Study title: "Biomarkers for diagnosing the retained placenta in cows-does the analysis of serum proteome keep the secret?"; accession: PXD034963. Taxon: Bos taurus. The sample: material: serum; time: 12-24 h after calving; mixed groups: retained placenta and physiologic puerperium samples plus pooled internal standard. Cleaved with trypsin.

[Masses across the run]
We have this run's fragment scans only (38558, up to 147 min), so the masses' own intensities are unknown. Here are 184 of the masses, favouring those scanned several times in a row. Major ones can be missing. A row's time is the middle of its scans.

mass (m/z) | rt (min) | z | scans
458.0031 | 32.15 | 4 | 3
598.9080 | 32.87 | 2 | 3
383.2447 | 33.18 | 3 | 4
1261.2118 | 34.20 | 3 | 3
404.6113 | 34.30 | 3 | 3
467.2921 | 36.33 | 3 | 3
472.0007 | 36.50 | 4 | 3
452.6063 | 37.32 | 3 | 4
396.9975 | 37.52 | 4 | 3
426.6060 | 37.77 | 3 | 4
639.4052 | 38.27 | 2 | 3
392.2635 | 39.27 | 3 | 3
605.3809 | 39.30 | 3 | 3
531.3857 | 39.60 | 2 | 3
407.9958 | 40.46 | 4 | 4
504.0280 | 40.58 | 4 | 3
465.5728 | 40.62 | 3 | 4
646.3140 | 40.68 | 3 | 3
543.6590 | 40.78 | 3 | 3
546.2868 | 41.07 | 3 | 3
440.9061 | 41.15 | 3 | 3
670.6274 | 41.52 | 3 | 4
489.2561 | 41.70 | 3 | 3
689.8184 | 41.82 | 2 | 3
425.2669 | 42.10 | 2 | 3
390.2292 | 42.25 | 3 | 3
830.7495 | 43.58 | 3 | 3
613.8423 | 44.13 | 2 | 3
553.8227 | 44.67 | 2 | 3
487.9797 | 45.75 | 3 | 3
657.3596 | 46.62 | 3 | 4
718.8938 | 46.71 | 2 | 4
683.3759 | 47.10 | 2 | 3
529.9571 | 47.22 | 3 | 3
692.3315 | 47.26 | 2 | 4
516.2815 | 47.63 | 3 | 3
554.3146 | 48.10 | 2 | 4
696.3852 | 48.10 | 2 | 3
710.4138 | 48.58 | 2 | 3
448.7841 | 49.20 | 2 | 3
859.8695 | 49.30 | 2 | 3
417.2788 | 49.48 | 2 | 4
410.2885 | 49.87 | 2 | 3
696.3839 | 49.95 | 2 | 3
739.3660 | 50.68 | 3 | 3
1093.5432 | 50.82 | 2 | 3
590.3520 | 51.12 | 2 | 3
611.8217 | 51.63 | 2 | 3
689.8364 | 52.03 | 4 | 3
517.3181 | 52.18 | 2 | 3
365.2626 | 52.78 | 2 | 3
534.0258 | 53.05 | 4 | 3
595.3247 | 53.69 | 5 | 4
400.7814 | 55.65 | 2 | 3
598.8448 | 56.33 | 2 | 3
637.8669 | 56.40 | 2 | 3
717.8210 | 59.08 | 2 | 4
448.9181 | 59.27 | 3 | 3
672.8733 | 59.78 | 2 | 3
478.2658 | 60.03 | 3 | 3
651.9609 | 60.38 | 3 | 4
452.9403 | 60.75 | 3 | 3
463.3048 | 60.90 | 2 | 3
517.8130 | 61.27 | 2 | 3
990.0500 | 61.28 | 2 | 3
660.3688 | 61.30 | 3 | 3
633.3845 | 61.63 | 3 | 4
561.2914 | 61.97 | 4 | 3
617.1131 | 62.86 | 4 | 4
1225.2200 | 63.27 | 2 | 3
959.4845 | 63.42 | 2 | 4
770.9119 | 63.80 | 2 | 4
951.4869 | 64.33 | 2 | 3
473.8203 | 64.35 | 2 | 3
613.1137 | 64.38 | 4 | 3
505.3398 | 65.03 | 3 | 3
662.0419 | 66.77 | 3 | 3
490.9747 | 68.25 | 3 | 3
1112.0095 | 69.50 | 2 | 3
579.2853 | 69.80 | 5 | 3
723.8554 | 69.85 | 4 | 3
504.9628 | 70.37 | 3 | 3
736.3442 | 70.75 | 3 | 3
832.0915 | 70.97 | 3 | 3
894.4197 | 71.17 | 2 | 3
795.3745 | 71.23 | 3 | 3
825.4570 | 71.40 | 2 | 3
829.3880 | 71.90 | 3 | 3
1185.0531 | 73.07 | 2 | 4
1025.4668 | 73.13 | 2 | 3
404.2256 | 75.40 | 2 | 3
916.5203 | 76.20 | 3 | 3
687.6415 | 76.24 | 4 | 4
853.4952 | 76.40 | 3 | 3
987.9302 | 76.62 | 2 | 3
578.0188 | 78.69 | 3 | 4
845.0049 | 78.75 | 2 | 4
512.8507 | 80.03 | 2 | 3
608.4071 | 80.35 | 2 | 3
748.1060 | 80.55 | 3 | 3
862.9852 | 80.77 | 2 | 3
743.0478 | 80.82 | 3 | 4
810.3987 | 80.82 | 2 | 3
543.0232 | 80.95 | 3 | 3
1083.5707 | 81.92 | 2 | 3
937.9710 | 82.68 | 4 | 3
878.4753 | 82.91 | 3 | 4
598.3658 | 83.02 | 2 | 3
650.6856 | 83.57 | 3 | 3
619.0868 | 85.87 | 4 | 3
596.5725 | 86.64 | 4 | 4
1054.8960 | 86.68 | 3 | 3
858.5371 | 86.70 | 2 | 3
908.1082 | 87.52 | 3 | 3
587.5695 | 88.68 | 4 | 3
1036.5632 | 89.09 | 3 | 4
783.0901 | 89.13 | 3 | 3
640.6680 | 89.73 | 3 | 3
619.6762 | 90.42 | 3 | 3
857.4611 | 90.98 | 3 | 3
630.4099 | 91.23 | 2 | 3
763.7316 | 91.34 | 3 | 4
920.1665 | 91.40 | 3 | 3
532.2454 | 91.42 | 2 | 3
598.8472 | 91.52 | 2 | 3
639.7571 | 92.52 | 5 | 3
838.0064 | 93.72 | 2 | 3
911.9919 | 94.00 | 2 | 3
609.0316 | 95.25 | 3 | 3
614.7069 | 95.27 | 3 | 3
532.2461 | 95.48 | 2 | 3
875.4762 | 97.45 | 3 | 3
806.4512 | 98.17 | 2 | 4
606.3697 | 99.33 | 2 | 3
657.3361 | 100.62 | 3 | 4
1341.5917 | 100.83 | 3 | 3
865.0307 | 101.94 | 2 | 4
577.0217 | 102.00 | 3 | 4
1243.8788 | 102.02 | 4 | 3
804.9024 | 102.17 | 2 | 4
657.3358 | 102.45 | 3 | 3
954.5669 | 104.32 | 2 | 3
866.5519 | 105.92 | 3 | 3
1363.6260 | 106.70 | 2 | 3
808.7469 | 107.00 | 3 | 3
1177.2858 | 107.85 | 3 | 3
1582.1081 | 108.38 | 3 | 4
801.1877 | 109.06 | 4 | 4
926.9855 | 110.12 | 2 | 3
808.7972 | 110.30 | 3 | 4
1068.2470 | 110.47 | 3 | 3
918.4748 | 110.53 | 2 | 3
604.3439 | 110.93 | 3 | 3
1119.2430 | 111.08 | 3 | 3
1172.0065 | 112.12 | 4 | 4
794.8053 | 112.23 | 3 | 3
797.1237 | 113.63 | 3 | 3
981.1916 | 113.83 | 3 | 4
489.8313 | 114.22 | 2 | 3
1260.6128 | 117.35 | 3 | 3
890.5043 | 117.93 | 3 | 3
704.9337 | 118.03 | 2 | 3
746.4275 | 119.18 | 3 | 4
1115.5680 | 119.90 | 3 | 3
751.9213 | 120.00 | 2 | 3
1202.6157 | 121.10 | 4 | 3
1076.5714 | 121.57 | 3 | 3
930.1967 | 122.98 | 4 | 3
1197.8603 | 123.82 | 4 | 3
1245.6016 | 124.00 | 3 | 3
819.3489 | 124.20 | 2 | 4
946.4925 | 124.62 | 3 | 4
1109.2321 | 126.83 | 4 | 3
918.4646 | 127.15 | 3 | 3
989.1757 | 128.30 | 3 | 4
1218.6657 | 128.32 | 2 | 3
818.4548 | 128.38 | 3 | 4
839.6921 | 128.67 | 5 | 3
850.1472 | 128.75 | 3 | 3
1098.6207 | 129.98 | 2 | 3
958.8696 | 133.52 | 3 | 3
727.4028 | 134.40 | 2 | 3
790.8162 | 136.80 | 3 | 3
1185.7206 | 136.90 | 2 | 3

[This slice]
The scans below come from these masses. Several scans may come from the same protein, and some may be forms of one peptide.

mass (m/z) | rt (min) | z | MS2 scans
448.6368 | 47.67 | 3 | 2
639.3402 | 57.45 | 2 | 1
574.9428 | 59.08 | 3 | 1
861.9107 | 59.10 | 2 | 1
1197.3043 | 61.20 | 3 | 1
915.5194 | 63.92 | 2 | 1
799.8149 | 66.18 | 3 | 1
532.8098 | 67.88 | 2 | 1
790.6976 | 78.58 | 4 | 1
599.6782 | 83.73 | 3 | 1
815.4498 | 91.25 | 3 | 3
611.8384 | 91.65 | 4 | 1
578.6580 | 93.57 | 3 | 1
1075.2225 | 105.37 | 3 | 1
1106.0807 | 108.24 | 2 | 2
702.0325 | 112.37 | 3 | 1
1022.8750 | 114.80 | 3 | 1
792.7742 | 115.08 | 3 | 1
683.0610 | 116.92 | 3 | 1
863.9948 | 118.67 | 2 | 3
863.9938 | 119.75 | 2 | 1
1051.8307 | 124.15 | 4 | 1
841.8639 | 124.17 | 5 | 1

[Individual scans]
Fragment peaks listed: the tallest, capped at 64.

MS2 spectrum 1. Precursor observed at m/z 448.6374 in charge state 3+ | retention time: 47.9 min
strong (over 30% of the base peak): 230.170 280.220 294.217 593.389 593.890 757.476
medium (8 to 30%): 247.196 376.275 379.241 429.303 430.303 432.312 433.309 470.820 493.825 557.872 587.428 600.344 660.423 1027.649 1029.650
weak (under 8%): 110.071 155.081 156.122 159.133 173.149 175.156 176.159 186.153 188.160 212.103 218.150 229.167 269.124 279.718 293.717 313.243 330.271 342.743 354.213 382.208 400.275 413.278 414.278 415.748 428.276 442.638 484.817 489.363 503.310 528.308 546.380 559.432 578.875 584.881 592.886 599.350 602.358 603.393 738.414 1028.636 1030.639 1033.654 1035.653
Possible identities: {"[+229.1629]-K[+229.1629]PGGGLK[+229.1629]": 0.99}
Marked peaks: 230.17 [intact tag], 757.48 [y6], 294.22 [b1++], 376.28 [y1], 587.43 [b1], 660.42 [y5], 379.24 [y6++], 559.43 [a1], 428.28 [b5++], 484.82 [b6++], 382.21 [int. PGGGL], 546.38 [y3], 269.12 [int. PGGG], 342.74 [b2++], 489.36 [y2], 442.64 [parent-H2O+++], 212.10 [int. PGG]

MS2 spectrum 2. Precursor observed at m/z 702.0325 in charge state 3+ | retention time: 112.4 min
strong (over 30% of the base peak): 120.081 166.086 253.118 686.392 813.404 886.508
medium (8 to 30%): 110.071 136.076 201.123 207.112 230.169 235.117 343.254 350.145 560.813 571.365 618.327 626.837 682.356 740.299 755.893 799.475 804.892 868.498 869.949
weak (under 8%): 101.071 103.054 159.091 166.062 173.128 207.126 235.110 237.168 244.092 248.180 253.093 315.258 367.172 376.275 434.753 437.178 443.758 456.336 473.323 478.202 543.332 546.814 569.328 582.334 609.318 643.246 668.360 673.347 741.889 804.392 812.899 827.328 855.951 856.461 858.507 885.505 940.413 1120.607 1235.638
Possible identities: {"[+229.1629]-ILDDLSPHDQFDLISF": 0.99}
Marked peaks: 166.09 [y1], 813.40 [b12++], 120.08 [immonium F], 253.12 [y2], 886.51 [b6], 686.39 [b4], 682.36 [b10++], 618.33 [b9++], 799.48 [b5], 740.30 [int. PHDQFD], 230.17 [intact tag], 350.15 [int. PHD], 560.81 [b8++], 110.07 [immonium H], 343.25 [b1], 571.37 [b3], 804.89 [b12-NH3++], 869.95 [b13++], 868.50 [b6-H2O], 755.89 [b11++], 235.12 [int. PH], 201.12 [int. LS], 235.11 [y2-H2O], 804.39 [b12-H2O++], 253.09 [int. HD], 315.26 [a1], 456.34 [b2], 478.20 [int. PHDQ], 244.09 [int. DQ], 858.51 [a6], 173.13 [int. LS-CO], 609.32 [b9-H2O++], 437.18 [int. SPHD], 673.35 [b10-H2O++], 101.07 [immonium Q], 1235.64 [b9]

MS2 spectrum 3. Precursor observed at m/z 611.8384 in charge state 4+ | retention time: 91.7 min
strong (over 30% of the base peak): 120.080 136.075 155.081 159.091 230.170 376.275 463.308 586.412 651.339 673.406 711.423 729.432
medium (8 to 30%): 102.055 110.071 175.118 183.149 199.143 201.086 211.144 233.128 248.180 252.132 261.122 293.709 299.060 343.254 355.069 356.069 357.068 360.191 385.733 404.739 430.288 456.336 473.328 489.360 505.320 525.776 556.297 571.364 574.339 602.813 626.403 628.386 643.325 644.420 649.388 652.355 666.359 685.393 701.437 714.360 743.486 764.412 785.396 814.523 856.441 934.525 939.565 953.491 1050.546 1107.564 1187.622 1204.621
Possible identities: {"[+229.1629]-LLN[+0.9840]GTPLFGPPGPPAAASPFHR": 0.99}
Marked peaks: 120.08 [immonium F], 729.43 [b5], 230.17 [intact tag], 651.34 [y13++], 155.08 [int. GP], 711.42 [b5-H2O], 953.49 [y9], 110.07 [immonium H], 525.78 [y10++], 571.36 [b3], 1204.62 [y12], 183.15 [int. PL-CO], 628.39 [b4], 175.12 [y1], 556.30 [y4], 701.44 [a5], 343.25 [b1], 939.57 [b7], 1107.56 [y11], 602.81 [y12++], 252.13 [int. GPP], 856.44 [y8], 456.34 [b2], 643.33 [y5], 1050.55 [y10], 211.14 [int. PL], 714.36 [y6], 785.40 [y7]

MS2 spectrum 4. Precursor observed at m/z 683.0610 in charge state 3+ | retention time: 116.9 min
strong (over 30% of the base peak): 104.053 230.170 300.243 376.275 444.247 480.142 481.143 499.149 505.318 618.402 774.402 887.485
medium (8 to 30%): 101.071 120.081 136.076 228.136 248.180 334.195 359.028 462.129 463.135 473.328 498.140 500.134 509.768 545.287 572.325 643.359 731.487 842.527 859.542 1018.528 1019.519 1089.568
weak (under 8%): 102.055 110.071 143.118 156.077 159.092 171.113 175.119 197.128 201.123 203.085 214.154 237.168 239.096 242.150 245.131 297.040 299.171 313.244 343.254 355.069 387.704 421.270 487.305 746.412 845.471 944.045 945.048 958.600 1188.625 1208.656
Possible identities: {"[+229.1629]-INDAMLMAVQLLEK[+229.1629]": 0.99}
Marked peaks: 774.40 [b5], 887.49 [b6], 104.05 [immonium M], 618.40 [y3], 376.28 [y1], 505.32 [y2], 230.17 [intact tag], 643.36 [b4], 731.49 [y4], 1089.57 [b8], 1018.53 [b7], 572.33 [b3], 859.54 [y5], 228.14 [int. VQ], 101.07 [immonium Q], 842.53 [y5-NH3], 143.12 [int. AV-CO], 1188.63 [b9], 171.11 [int. AV], 421.27 [y5-H2O++], 487.31 [y2-H2O], 214.15 [int. QL-CO], 203.09 [int. AM], 245.13 [int. ML], 343.25 [b1], 299.17 [int. AVQ], 102.06 [immonium E], 242.15 [int. QL]

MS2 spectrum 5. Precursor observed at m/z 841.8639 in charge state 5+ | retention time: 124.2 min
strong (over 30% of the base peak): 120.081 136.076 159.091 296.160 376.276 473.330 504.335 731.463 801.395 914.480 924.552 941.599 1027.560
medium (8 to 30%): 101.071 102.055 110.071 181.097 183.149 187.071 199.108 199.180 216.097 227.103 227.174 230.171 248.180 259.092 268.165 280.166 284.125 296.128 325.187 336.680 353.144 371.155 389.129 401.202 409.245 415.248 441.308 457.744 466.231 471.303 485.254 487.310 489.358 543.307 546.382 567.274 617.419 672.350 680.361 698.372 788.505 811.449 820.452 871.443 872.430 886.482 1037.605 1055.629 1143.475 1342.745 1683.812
Possible identities: {"[+229.1629]-ANQEELLPEGSITLIILLTDGDPTVGETNPLNIQK[+229.1629] at M+1": 0.90}
Marked peaks: 801.40 [b5], 914.48 [b6], 376.28 [y1], 504.34 [y2], 1027.56 [b7], 941.60 [y6], 731.46 [y4], 102.06 [immonium E], 617.42 [y3], 811.45 [y13-H2O++], 672.35 [b4], 230.17 [intact tag], 227.10 [int. PE], 543.31 [b3], 181.10 [int. PT-H2O], 325.19 [int. NPL], 1342.75 [y10], 471.30 [y6++], 199.11 [int. PT], 216.10 [int. TN], 886.48 [a6], 1055.63 [y7], 199.18 [int. LL-CO], 227.17 [int. LL], 820.45 [y13++], 284.13 [int. PEG], 371.16 [int. PEGS], 389.13 [int. TDGD], 415.25 [b2], 101.07 [immonium Q], 441.31 [int. ITLI], 487.31 [y2-NH3], 187.07 [int. EG], 259.09 [int. EE]

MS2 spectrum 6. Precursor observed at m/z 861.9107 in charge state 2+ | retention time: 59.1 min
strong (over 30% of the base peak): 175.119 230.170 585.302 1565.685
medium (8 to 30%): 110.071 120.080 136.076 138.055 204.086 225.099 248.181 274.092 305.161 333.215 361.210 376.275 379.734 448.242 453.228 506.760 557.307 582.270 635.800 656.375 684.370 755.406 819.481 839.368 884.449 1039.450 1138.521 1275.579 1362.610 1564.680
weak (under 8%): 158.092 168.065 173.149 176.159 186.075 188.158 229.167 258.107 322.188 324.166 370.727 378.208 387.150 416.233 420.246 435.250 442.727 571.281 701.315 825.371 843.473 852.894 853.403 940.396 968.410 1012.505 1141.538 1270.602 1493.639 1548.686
Possible identities: {"[+229.1629]-MSHVAEQEEMFR": 0.99}
Marked peaks: 230.17 [intact tag], 175.12 [y1], 585.30 [b3], 361.21 [b1], 1039.45 [y8], 448.24 [b2], 684.37 [b4], 1362.61 [y11], 333.22 [a1], 110.07 [immonium H], 1138.52 [y9], 635.80 [b9++], 453.23 [y3], 839.37 [y6], 557.31 [a3], 582.27 [y4], 755.41 [b5], 884.45 [b6], 1275.58 [y10], 305.16 [y2-NH3], 506.76 [b7++], 225.10 [int. SH], 120.08 [immonium F], 656.38 [a4], 571.28 [b8++], 322.19 [y2], 853.40 [parent-NH3++], 420.25 [a2], 1012.51 [b7], 442.73 [b6++], 1270.60 [b9], 158.09 [y1-NH3], 968.41 [y7], 324.17 [int. SHV], 387.15 [int. EQE], 701.32 [b10++], 258.11 [int. EQ]

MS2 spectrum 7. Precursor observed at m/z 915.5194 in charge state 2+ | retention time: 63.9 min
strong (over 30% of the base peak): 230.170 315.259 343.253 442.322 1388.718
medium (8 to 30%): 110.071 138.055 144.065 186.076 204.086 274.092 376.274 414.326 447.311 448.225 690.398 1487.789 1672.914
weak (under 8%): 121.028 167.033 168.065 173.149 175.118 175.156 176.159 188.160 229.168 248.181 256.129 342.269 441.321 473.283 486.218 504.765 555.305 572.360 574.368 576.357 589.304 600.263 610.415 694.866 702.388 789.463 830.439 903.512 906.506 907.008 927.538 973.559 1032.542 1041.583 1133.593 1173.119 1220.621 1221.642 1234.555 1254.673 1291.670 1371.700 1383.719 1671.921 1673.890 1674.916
Possible identities: {"[+229.1629]-LVPASTENVNEAK[+229.1629]": 0.99}
Marked peaks: 343.25 [b1], 442.32 [b2], 230.17 [intact tag], 1388.72 [y11], 315.26 [a1], 376.27 [y1], 414.33 [a2], 447.31 [y2], 690.40 [y4], 1487.79 [y12], 907.01 [parent-NH3++], 1371.70 [y11-NH3], 903.51 [y6], 1220.62 [y9], 610.42 [b4], 1041.58 [b8], 576.36 [y3], 694.87 [y11++], 789.46 [y5], 1291.67 [y10], 906.51 [parent-H2O++], 1133.59 [y8], 1032.54 [y7], 256.13 [int. PAS], 486.22 [int. PASTE], 1383.72 [b11], 600.26 [int. PASTEN], 1254.67 [b10], 927.54 [b7]

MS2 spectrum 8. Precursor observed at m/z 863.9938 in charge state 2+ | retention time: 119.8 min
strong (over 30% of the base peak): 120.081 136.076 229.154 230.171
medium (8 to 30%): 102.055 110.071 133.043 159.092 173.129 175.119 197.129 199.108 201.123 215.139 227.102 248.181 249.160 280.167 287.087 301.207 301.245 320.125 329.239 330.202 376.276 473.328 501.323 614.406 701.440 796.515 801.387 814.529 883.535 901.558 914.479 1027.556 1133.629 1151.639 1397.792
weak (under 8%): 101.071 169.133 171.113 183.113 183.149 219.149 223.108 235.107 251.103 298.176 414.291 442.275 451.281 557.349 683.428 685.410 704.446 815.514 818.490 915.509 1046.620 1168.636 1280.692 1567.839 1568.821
Possible identities: {"[+229.1629]-ALSLSLSYSFVTPL": 0.99}
Marked peaks: 229.15 [y2], 120.08 [immonium F], 136.08 [immonium Y], 230.17 [intact tag], 473.33 [a3], 701.44 [b5], 901.56 [b7], 201.12 [int. LS], 814.53 [b6], 614.41 [b4], 1397.79 [b11], 199.11 [int. TP], 330.20 [y3], 501.32 [b3], 173.13 [int. LS-CO], 280.17 [int. VTP-H2O], 301.21 [b1], 796.52 [b6-H2O], 683.43 [b5-H2O], 298.18 [int. VTP], 171.11 [int. TP-CO], 414.29 [b2], 223.11 [int. SY-CO], 183.11 [int. LS-H2O], 235.11 [int. SF], 251.10 [int. SY]

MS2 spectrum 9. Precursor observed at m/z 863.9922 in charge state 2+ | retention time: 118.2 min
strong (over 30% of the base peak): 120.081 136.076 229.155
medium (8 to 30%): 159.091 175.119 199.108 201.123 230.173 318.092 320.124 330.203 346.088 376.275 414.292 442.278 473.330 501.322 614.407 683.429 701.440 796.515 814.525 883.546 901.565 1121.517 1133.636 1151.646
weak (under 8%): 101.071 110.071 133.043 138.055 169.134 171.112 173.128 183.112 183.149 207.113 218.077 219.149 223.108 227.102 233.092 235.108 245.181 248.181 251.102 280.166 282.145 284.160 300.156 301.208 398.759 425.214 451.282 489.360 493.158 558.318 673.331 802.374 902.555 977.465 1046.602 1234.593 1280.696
The same precursor as scan 8, but 2 min earlier. Recurring here: that scan's b2, b3, b4, b5, b6, b7, y2 and y3.
Possible identities: {"[+229.1629]-ALSLSLSYSFVTPL": 0.99}
Marked peaks: 229.16 [y2], 120.08 [immonium F], 136.08 [immonium Y], 701.44 [b5], 814.53 [b6], 201.12 [int. LS], 614.41 [b4], 901.57 [b7], 1133.64 [b9-H2O], 883.55 [b7-H2O], 330.20 [y3], 473.33 [a3], 501.32 [b3], 1151.65 [b9], 199.11 [int. TP], 683.43 [b5-H2O], 414.29 [b2], 796.52 [b6-H2O], 171.11 [int. TP-CO], 301.21 [b1], 235.11 [int. SF], 1046.60 [b8-H2O], 223.11 [int. SY-CO], 183.11 [int. LS-H2O], 173.13 [int. LS-CO], 233.09 [int. SY-H2O], 251.10 [int. SY], 207.11 [int. SF-CO]

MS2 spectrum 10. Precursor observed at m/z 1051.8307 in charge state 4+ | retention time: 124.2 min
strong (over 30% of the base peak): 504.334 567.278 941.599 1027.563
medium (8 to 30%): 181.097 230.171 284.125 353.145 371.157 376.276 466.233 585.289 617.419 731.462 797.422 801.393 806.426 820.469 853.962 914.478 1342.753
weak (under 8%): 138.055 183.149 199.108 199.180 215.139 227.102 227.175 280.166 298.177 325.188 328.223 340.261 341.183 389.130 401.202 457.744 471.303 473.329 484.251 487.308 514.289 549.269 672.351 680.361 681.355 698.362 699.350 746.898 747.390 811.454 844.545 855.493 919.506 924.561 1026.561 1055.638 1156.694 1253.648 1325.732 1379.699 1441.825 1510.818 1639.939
Possible identities: {"[+229.1629]-ANQEELLPEGSITLIILLTDGDPTVGETNPLNIQK[+229.1629]": 0.99}
Marked peaks: 1027.56 [b7], 941.60 [y6], 504.33 [y2], 914.48 [b6], 376.28 [y1], 1342.75 [y10], 731.46 [y4], 801.39 [b5], 617.42 [y3], 284.13 [int. PEG], 230.17 [intact tag], 371.16 [int. PEGS], 181.10 [int. PT-H2O], 585.29 [int. PEGSIT], 820.47 [y13++], 1156.69 [y8], 199.11 [int. PT], 215.14 [int. IT], 227.10 [int. PE], 1055.64 [y7], 325.19 [int. NPL], 471.30 [y6++], 227.18 [int. LL], 199.18 [int. LL-CO], 811.45 [y13-H2O++], 487.31 [y2-NH3], 328.22 [int. ITL], 1253.65 [b9], 280.17 [int. PTV-H2O], 672.35 [b4], 389.13 [int. TDGD], 1441.83 [y11], 340.26 [int. LII], 298.18 [int. PTV], 1325.73 [y10-NH3], 844.55 [y5], 1379.70 [b11-H2O]

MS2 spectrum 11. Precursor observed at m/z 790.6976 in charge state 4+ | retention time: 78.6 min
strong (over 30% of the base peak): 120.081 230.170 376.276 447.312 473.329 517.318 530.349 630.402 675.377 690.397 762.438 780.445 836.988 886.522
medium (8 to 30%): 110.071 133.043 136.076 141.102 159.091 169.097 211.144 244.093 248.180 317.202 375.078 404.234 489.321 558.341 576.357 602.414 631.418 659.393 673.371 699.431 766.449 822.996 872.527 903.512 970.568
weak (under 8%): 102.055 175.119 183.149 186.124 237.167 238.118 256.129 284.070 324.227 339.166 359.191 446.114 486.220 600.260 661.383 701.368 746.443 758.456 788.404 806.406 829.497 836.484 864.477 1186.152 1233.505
Compared with scan 7, the neutral mass is about 1329.74 Da heavier. Recurring here: scan 7's y1, y2, y3, y4 and y6.
Possible identities: {"[+229.1629]-SSEATTWK[+229.1629]PLLVPASTENVNEAK[+229.1629]": 0.99}
Marked peaks: 886.52 [b12++], 675.38 [b8++], 690.40 [y4], 230.17 [intact tag], 836.99 [b11++], 376.28 [y1], 447.31 [y2], 780.45 [b10++], 576.36 [y3], 169.10 [int. PA], 404.23 [b2], 159.09 [immonium W], 317.20 [b1], 673.37 [y4-NH3], 141.10 [int. PA-CO], 211.14 [int. PL], 558.34 [y3-H2O], 903.51 [y6], 970.57 [b14++], 244.09 [int. EN], 256.13 [int. PAS], 1186.15 [b18++], 102.06 [immonium E], 600.26 [int. PASTEN], 746.44 [int. TTWK[+229.1629]], 324.23 [int. PLL], 806.41 [b6], 486.22 [int. PASTE], 238.12 [int. PAS-H2O], 183.15 [int. PL-CO], 788.40 [b6-H2O]

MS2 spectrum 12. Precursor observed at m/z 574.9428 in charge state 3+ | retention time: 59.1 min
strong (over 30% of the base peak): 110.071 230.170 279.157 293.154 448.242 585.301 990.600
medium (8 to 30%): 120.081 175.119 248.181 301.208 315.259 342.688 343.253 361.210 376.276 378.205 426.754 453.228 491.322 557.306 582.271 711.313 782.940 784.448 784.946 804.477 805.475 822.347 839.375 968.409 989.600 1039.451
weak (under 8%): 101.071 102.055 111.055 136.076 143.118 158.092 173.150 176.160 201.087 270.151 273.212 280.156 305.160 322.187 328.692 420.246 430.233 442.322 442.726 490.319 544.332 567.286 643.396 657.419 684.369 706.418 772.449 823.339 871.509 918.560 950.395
The same neutral mass as scan 6, at another charge and at about the same time. The peaks in common include scan 6's b6++, y1, y2, y3, y4, y6, y7 and y8.
Possible identities: {"[+229.1629]-MSHVAEQEEMFR": 0.99}
Marked peaks: 230.17 [intact tag], 585.30 [b3], 110.07 [immonium H], 293.15 [b3++], 448.24 [b2], 1039.45 [y8], 175.12 [y1], 557.31 [a3], 342.69 [b4++], 361.21 [b1], 968.41 [y7], 839.38 [y6], 711.31 [y5], 453.23 [y3], 582.27 [y4], 120.08 [immonium F], 822.35 [y6-NH3], 378.21 [b5++], 102.06 [immonium E], 101.07 [immonium Q], 305.16 [y2-NH3], 442.73 [b6++], 684.37 [b4], 430.23 [b2-H2O], 420.25 [a2], 950.40 [y7-H2O], 158.09 [y1-NH3], 322.19 [y2], 567.29 [b3-H2O], 201.09 [int. AE]

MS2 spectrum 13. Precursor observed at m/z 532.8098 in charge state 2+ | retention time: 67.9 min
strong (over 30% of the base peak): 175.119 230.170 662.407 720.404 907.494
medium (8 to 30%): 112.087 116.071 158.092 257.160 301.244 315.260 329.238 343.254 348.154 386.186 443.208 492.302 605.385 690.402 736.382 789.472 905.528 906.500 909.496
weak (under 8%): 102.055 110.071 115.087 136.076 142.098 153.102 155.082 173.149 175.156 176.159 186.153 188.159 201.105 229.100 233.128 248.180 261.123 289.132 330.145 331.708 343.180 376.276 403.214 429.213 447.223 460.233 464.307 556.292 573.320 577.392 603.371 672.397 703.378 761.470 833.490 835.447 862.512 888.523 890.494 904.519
Possible identities: {"[+229.1629]-VYLGPMR": 0.98}
Marked peaks: 230.17 [intact tag], 175.12 [y1], 662.41 [b4], 329.24 [b1], 492.30 [b2], 736.38 [y6], 443.21 [y4-NH3], 301.24 [a1], 158.09 [y1-NH3], 386.19 [y3-NH3], 605.39 [b3], 112.09 [immonium R-NH3], 890.49 [b6], 136.08 [immonium Y], 460.23 [y4], 573.32 [y5], 289.13 [y2-NH3], 577.39 [a3], 556.29 [y5-NH3], 403.21 [y3], 464.31 [a2]
Probably mixed in: [+229.1629]-LPYSVVR (2+), giving 603.37 [b3], 690.40 [b4], 720.40 [y6], 789.47 [b5]

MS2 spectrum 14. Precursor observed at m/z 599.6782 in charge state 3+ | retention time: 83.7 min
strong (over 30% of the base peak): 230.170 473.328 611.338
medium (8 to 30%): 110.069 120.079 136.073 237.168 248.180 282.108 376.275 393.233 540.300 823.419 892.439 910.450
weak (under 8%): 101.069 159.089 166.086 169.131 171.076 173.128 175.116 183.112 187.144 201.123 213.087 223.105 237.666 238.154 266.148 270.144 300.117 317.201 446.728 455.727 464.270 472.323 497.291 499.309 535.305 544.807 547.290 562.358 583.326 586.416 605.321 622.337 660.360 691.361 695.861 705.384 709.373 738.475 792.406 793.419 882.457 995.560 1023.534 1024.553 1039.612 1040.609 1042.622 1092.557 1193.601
Possible identities: {"[+229.1629]-YFAPDSLSTIPK[+229.1629]": 0.99}
Marked peaks: 473.33 [y2], 611.34 [b3], 230.17 [intact tag], 376.28 [y1], 910.45 [b6], 136.07 [immonium Y], 823.42 [b5], 120.08 [immonium F], 892.44 [b6-H2O], 237.17 [y2++], 540.30 [b2], 282.11 [int. PDS-H2O], 393.23 [b1], 213.09 [int. PD], 300.12 [int. PDS], 1193.60 [b9-H2O], 173.13 [int. SL-CO], 1023.53 [b7], 183.11 [int. SL-H2O], 586.42 [y3], 1092.56 [b8-H2O], 201.12 [int. SL], 882.46 [a6]

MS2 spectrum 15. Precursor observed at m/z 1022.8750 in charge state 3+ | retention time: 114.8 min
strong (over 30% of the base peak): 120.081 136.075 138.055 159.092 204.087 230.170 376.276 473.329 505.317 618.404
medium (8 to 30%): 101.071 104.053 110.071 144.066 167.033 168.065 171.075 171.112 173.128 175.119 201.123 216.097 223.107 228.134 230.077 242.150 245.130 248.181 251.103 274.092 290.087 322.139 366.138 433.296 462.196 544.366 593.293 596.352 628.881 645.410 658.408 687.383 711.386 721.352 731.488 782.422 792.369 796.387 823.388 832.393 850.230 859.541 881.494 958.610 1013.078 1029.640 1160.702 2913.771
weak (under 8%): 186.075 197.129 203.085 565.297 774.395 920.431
Against scan 4, the neutral mass is about 1019.44 Da heavier. Recurring here: scan 4's y1, y2, y3, y4 and y5.
Possible identities: {"SYATGIQAQGGTNINDAMLMAVQLLEK[+229.1629]": 0.90}
Marked peaks: 376.28 [y1], 230.17 [intact tag], 505.32 [y2], 618.40 [y3], 136.08 [immonium Y], 731.49 [y4], 101.07 [immonium Q], 251.10 [b2], 859.54 [y5], 958.61 [y6], 628.88 [y9-NH3++], 593.29 [b6], 721.35 [b7], 322.14 [b3], 216.10 [int. GGT], 104.05 [immonium M], 1160.70 [y8], 462.20 [b5-H2O], 223.11 [a2], 1029.64 [y7], 565.30 [a6]

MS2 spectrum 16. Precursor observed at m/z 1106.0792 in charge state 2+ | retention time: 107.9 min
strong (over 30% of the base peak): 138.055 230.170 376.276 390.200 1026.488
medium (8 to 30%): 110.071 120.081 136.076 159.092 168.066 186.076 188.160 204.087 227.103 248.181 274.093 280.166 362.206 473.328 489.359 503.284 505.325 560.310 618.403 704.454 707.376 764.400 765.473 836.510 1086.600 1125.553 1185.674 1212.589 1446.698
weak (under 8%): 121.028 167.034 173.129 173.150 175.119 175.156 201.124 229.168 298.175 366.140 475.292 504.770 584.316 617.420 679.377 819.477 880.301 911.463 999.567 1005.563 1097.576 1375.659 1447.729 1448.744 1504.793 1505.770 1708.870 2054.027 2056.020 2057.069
Possible identities: {"[+229.1629]-C[+57.0215]LGFGFDVSYAFLEK[+229.1629]": 0.99}
Marked peaks: 230.17 [intact tag], 376.28 [y1], 390.20 [b1], 1026.49 [b7], 136.08 [immonium Y], 120.08 [immonium F], 560.31 [b3], 362.21 [a1], 505.33 [y2], 618.40 [y3], 836.51 [y5], 503.28 [b2], 707.38 [b4], 1185.67 [y8], 765.47 [y4], 1086.60 [y7], 1212.59 [b9], 764.40 [b5], 1125.55 [b8], 1446.70 [b11], 999.57 [y6], 911.46 [b6], 1708.87 [y13], 475.29 [a2], 1097.58 [parent-NH3++], 679.38 [a4], 819.48 [y5-NH3], 1504.79 [y11], 1375.66 [b10]

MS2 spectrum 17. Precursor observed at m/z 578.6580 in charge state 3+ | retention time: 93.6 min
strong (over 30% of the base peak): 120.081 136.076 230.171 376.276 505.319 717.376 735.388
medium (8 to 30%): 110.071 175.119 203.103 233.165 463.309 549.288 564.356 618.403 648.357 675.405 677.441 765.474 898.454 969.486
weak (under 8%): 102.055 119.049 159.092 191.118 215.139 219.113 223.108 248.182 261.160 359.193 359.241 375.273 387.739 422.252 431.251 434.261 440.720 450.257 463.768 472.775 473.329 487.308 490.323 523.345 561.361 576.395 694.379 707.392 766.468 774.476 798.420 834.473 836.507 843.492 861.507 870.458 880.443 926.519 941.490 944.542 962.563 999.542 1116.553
Relative to scan 16, the neutral mass is about 477.19 Da lighter. The peaks in common include that scan's y1, y2, y3, y4 and y5. Moved by the same mass: scan 16's b6 to 434.26 (b2 here), b7 to 549.29 (b3 here), b8 to 648.36 (b4 here), b9 to 735.39 (b5 here), b10 to 898.45 (b6 here).
Possible identities: {"[+229.1629]-GFDVSYAFLEK[+229.1629]": 0.99}
Marked peaks: 136.08 [immonium Y], 120.08 [immonium F], 505.32 [y2], 376.28 [y1], 230.17 [intact tag], 735.39 [b5], 717.38 [b5-H2O], 549.29 [b3], 618.40 [y3], 898.45 [b6], 969.49 [b7], 648.36 [b4], 765.47 [y4], 233.17 [int. FL-CO], 191.12 [int. AF-CO], 870.46 [a6], 487.31 [y2-H2O], 836.51 [y5], 880.44 [b6-H2O], 219.11 [int. AF], 707.39 [a5], 434.26 [b2], 1116.55 [b8], 261.16 [int. FL], 102.06 [immonium E], 941.49 [a7]

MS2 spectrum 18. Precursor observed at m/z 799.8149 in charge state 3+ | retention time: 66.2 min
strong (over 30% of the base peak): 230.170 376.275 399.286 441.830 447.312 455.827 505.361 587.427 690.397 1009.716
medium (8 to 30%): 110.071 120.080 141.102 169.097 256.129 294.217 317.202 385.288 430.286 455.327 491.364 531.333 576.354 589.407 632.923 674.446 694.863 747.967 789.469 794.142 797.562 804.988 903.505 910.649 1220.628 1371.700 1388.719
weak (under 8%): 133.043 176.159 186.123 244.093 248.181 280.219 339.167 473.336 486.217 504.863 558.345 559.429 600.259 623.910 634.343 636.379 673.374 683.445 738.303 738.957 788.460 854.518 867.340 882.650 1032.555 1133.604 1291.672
Relative to scan 7, the neutral mass is about 567.40 Da heavier. The peaks in common include that scan's y5, y6, y7, y8, y9, y10, y11 and y11++. Moved by the same mass: that scan's b1 to 910.65 (b4 here), b2 to 1009.72 (b5 here).
Possible identities: {"[+229.1629]-K[+229.1629]PLLVPASTENVNEAK[+229.1629]": 0.99}
Marked peaks: 455.83 [b4++], 505.36 [b5++], 230.17 [intact tag], 690.40 [y4], 1009.72 [b5], 447.31 [y2], 587.43 [b1], 399.29 [b3++], 376.28 [y1], 910.65 [b4], 1388.72 [y11], 903.51 [y6], 804.99 [b11++], 576.35 [y3], 589.41 [b7++], 694.86 [y11++], 747.97 [b10++], 632.92 [b8++], 789.47 [y5], 169.10 [int. PA], 794.14 [parent-NH3+++], 797.56 [b3], 1220.63 [y9], 430.29 [y2-NH3], 141.10 [int. PA-CO], 294.22 [b1++], 674.45 [b9-H2O++], 1371.70 [y11-NH3], 256.13 [int. PAS], 1032.56 [y7], 600.26 [int. PASTEN], 882.65 [a4], 738.96 [b10-H2O++], 854.52 [b12++], 673.37 [y4-NH3], 558.35 [y3-H2O], 1133.60 [y8], 486.22 [int. PASTE], 244.09 [int. EN], 559.43 [a1], 1291.67 [y10], 683.45 [b9++]

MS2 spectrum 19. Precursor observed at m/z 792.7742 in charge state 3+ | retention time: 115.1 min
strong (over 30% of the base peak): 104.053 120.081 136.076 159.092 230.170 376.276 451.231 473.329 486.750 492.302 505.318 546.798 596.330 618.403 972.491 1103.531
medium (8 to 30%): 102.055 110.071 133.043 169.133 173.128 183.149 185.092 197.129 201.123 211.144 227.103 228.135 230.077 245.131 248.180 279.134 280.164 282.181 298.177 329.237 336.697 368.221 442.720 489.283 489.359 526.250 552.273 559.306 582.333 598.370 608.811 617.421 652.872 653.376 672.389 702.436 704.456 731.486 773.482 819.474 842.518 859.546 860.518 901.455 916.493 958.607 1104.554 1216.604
Relative to scan 4, the neutral mass is about 329.14 Da heavier. Recurring here: that scan's y1, y2, y3, y4 and y5. Moved by the same mass: that scan's b1 to 672.39 (b5 here), b3 to 901.46 (b7 here), b4 to 972.49 (b8 here), b5 to 1103.53 (b9 here), b6 to 1216.60 (b10 here).
Possible identities: {"[+229.1629]-GGTNINDAMLMAVQLLEK[+229.1629]": 0.99}
Marked peaks: 376.28 [y1], 230.17 [intact tag], 618.40 [y3], 505.32 [y2], 104.05 [immonium M], 1103.53 [b9], 972.49 [b8], 731.49 [y4], 859.55 [y5], 672.39 [b5], 901.46 [b7], 559.31 [b4], 842.52 [y5-NH3], 1216.60 [b10], 102.06 [immonium E], 958.61 [y6]

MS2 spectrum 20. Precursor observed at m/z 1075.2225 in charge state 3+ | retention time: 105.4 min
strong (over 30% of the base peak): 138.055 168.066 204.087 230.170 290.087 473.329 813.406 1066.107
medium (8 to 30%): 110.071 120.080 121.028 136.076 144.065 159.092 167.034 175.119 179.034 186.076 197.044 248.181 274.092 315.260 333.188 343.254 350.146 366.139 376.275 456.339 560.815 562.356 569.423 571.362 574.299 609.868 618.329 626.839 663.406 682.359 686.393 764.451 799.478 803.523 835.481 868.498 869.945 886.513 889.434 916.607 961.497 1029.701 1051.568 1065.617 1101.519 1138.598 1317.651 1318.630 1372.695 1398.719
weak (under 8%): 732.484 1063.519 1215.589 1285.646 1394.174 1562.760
Against scan 2, this peptide measures about 1119.57 Da heavier. Recurring here: that scan's b4, b5, b6, b8++, b9++, b10++, b12++ and b13++. Moved by the same mass: that scan's y2 to 1372.70 (y10 here).
Possible identities: {"[+229.1629]-ILDDLSPHDQFDLISFSSEATTWK[+229.1629]": 0.99}
Marked peaks: 813.41 [b12++], 230.17 [intact tag], 886.51 [b6], 376.28 [y1], 456.34 [b2], 343.25 [b1], 110.07 [immonium H], 869.95 [b13++], 1372.70 [y10], 686.39 [b4], 618.33 [b9++], 562.36 [y2], 682.36 [b10++], 315.26 [a1], 663.41 [y3], 1138.60 [y8], 799.48 [b5], 835.48 [y5], 868.50 [b6-H2O], 1051.57 [y7], 120.08 [immonium F], 764.45 [y4], 159.09 [immonium W], 961.50 [b15-NH3++], 560.82 [b8++], 1318.63 [y21-NH3++], 350.15 [int. PHD], 571.36 [b3]

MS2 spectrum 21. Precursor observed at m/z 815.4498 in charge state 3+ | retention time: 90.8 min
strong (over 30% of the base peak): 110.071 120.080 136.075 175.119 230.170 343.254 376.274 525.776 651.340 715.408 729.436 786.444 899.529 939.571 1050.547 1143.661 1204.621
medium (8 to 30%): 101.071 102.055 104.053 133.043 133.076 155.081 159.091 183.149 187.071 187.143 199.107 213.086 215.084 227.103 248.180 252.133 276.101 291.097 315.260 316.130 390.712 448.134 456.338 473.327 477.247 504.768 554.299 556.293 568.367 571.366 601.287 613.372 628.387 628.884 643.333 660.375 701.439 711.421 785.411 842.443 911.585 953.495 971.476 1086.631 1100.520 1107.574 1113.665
Same neutral mass as scan 3, at another charge. Recurring here: scan 3's y5, y7, y9, y10, y10++, y11, y12 and y13++.
Possible identities: {"[+229.1629]-LLN[+0.9840]GTPLFGPPGPPAAASPFHR": 0.99}
Marked peaks: 120.08 [immonium F], 230.17 [intact tag], 729.44 [b5], 651.34 [y13++], 1204.62 [y12], 343.25 [b1], 110.07 [immonium H], 175.12 [y1], 1143.66 [b9], 1050.55 [y10], 525.78 [y10++], 939.57 [b7], 701.44 [a5], 571.37 [b3], 953.50 [y9], 785.41 [y7], 155.08 [int. GP], 711.42 [b5-H2O], 252.13 [int. GPP], 1086.63 [b8], 1107.57 [y11], 456.34 [b2], 315.26 [a1], 199.11 [int. TP], 556.29 [y4], 643.33 [y5], 628.39 [b4], 477.25 [y9++]

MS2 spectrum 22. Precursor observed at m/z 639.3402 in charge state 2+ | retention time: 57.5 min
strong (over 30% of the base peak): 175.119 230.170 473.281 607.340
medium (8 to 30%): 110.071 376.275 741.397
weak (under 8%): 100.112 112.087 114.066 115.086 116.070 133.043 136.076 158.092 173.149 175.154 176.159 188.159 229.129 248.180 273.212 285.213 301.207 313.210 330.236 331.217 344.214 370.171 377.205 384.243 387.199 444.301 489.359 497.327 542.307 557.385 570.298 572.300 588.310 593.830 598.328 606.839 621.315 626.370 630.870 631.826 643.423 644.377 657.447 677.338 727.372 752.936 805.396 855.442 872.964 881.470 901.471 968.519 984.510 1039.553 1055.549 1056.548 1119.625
Possible identities: {"[+229.1629]-M[+15.9949]ALEN[+0.9840]GGLAR": 0.50}
Marked peaks: 607.34 [parent-CH4SO++], 230.17 [intact tag], 473.28 [y5], 175.12 [y1], 741.40 [b5-CH4SO], 588.31 [y6], 158.09 [y1-NH3], 229.13 [y2-NH3], 901.47 [y9], 855.44 [b7-CH4SO], 626.37 [b4-CH4SO], 112.09 [immonium R-NH3], 497.33 [b3-CH4SO], 384.24 [b2-CH4SO], 968.52 [b8-CH4SO], 805.40 [b5], 377.21 [b1]

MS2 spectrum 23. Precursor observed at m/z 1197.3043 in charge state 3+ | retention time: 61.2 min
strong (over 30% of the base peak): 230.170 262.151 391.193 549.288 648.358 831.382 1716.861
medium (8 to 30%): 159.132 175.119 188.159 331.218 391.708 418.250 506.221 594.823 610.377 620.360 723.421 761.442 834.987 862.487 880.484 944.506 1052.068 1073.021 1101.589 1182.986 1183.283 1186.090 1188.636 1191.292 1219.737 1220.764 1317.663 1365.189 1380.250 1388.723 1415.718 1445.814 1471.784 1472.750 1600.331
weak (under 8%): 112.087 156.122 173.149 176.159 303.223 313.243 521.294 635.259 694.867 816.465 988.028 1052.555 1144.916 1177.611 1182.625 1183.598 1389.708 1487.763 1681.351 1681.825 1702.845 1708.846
Possible identities: {"[+229.1629]-TSMVITK[+229.1629]PEGQEQSQVAEK[+229.1629]PVEDESR": 0.99}
Marked peaks: 230.17 [intact tag], 391.19 [y3], 262.15 [y2], 831.38 [y7], 648.36 [b4], 549.29 [b3], 175.12 [y1], 761.44 [b5], 331.22 [b1], 1191.29 [parent-H2O+++], 594.82 [y8++], 418.25 [b2], 506.22 [y4], 1188.64 [y8], 1219.74 [b7], 610.38 [b7++], 1186.09 [y19++], 1388.72 [y10], 862.49 [b6], 1052.07 [b15++], 880.48 [b12++], 620.36 [a4], 1471.78 [y22++], 723.42 [b9++], 1380.25 [b19++], 1101.59 [b16++], 1600.33 [b23++], 1317.66 [y9], 1073.02 [y17++], 944.51 [b13++], 1487.76 [y11], 521.29 [a3], 303.22 [a1], 635.26 [y5], 112.09 [immonium R-NH3], 694.87 [y10++], 988.03 [b14++]

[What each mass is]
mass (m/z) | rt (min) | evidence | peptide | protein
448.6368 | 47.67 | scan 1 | [+229.1629]-K[+229.1629]PGGGLK[+229.1629] | ITIH4
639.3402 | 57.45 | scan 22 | [+229.1629]-M[+15.9949]ALEN[+0.9840]GGLAR (uncertain) | ITIH4, if the peptide is right
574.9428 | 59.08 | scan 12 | [+229.1629]-MSHVAEQEEMFR | ITIH4
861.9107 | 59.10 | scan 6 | [+229.1629]-MSHVAEQEEMFR | ITIH4
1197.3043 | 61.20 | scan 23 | [+229.1629]-TSMVITK[+229.1629]PEGQEQSQVAEK[+229.1629]PVEDESR | ITIH4
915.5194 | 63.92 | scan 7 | [+229.1629]-LVPASTENVNEAK[+229.1629] | ITIH4
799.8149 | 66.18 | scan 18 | [+229.1629]-K[+229.1629]PLLVPASTENVNEAK[+229.1629] | ITIH4
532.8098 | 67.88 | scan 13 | [+229.1629]-VYLGPMR | ITIH4
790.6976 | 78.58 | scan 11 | [+229.1629]-SSEATTWK[+229.1629]PLLVPASTENVNEAK[+229.1629] | ITIH4
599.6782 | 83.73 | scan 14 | [+229.1629]-YFAPDSLSTIPK[+229.1629] | ITIH4
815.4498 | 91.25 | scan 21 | [+229.1629]-LLN[+0.9840]GTPLFGPPGPPAAASPFHR | ITIH4
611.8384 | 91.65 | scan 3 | [+229.1629]-LLN[+0.9840]GTPLFGPPGPPAAASPFHR | ITIH4
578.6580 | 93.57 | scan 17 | [+229.1629]-GFDVSYAFLEK[+229.1629] | ITIH4
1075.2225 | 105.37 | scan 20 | [+229.1629]-ILDDLSPHDQFDLISFSSEATTWK[+229.1629] | ITIH4
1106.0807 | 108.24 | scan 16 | [+229.1629]-C[+57.0215]LGFGFDVSYAFLEK[+229.1629] | ITIH4
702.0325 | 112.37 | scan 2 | [+229.1629]-ILDDLSPHDQFDLISF | ITIH4
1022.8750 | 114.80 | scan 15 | SYATGIQAQGGTNINDAMLMAVQLLEK[+229.1629] | ITIH4
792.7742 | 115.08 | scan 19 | [+229.1629]-GGTNINDAMLMAVQLLEK[+229.1629] | ITIH4
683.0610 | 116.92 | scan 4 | [+229.1629]-INDAMLMAVQLLEK[+229.1629] | ITIH4
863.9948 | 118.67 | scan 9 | [+229.1629]-ALSLSLSYSFVTPL | ITIH4
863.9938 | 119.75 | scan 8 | [+229.1629]-ALSLSLSYSFVTPL | ITIH4
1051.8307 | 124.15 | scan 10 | [+229.1629]-ANQEELLPEGSITLIILLTDGDPTVGETNPLNIQK[+229.1629] | ITIH4
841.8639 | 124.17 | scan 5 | [+229.1629]-ANQEELLPEGSITLIILLTDGDPTVGETNPLNIQK[+229.1629] at M+1 | ITIH4

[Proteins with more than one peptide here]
- Scans 1, 2, 3, 4, 5, 6, 7, 8, 9, 10, 11, 12, 13, 14, 15, 16, 17, 18, 19, 20, 21 and 23: 18 peptides of Inter-alpha-trypsin inhibitor heavy chain H4 (ITIH4, Q3T052). These scans cover residues 263-274, 301-401, 415-429, 524-535, 576-615, 619-625 and 637-665 of its 916 residues. Scan 22 may belong here too.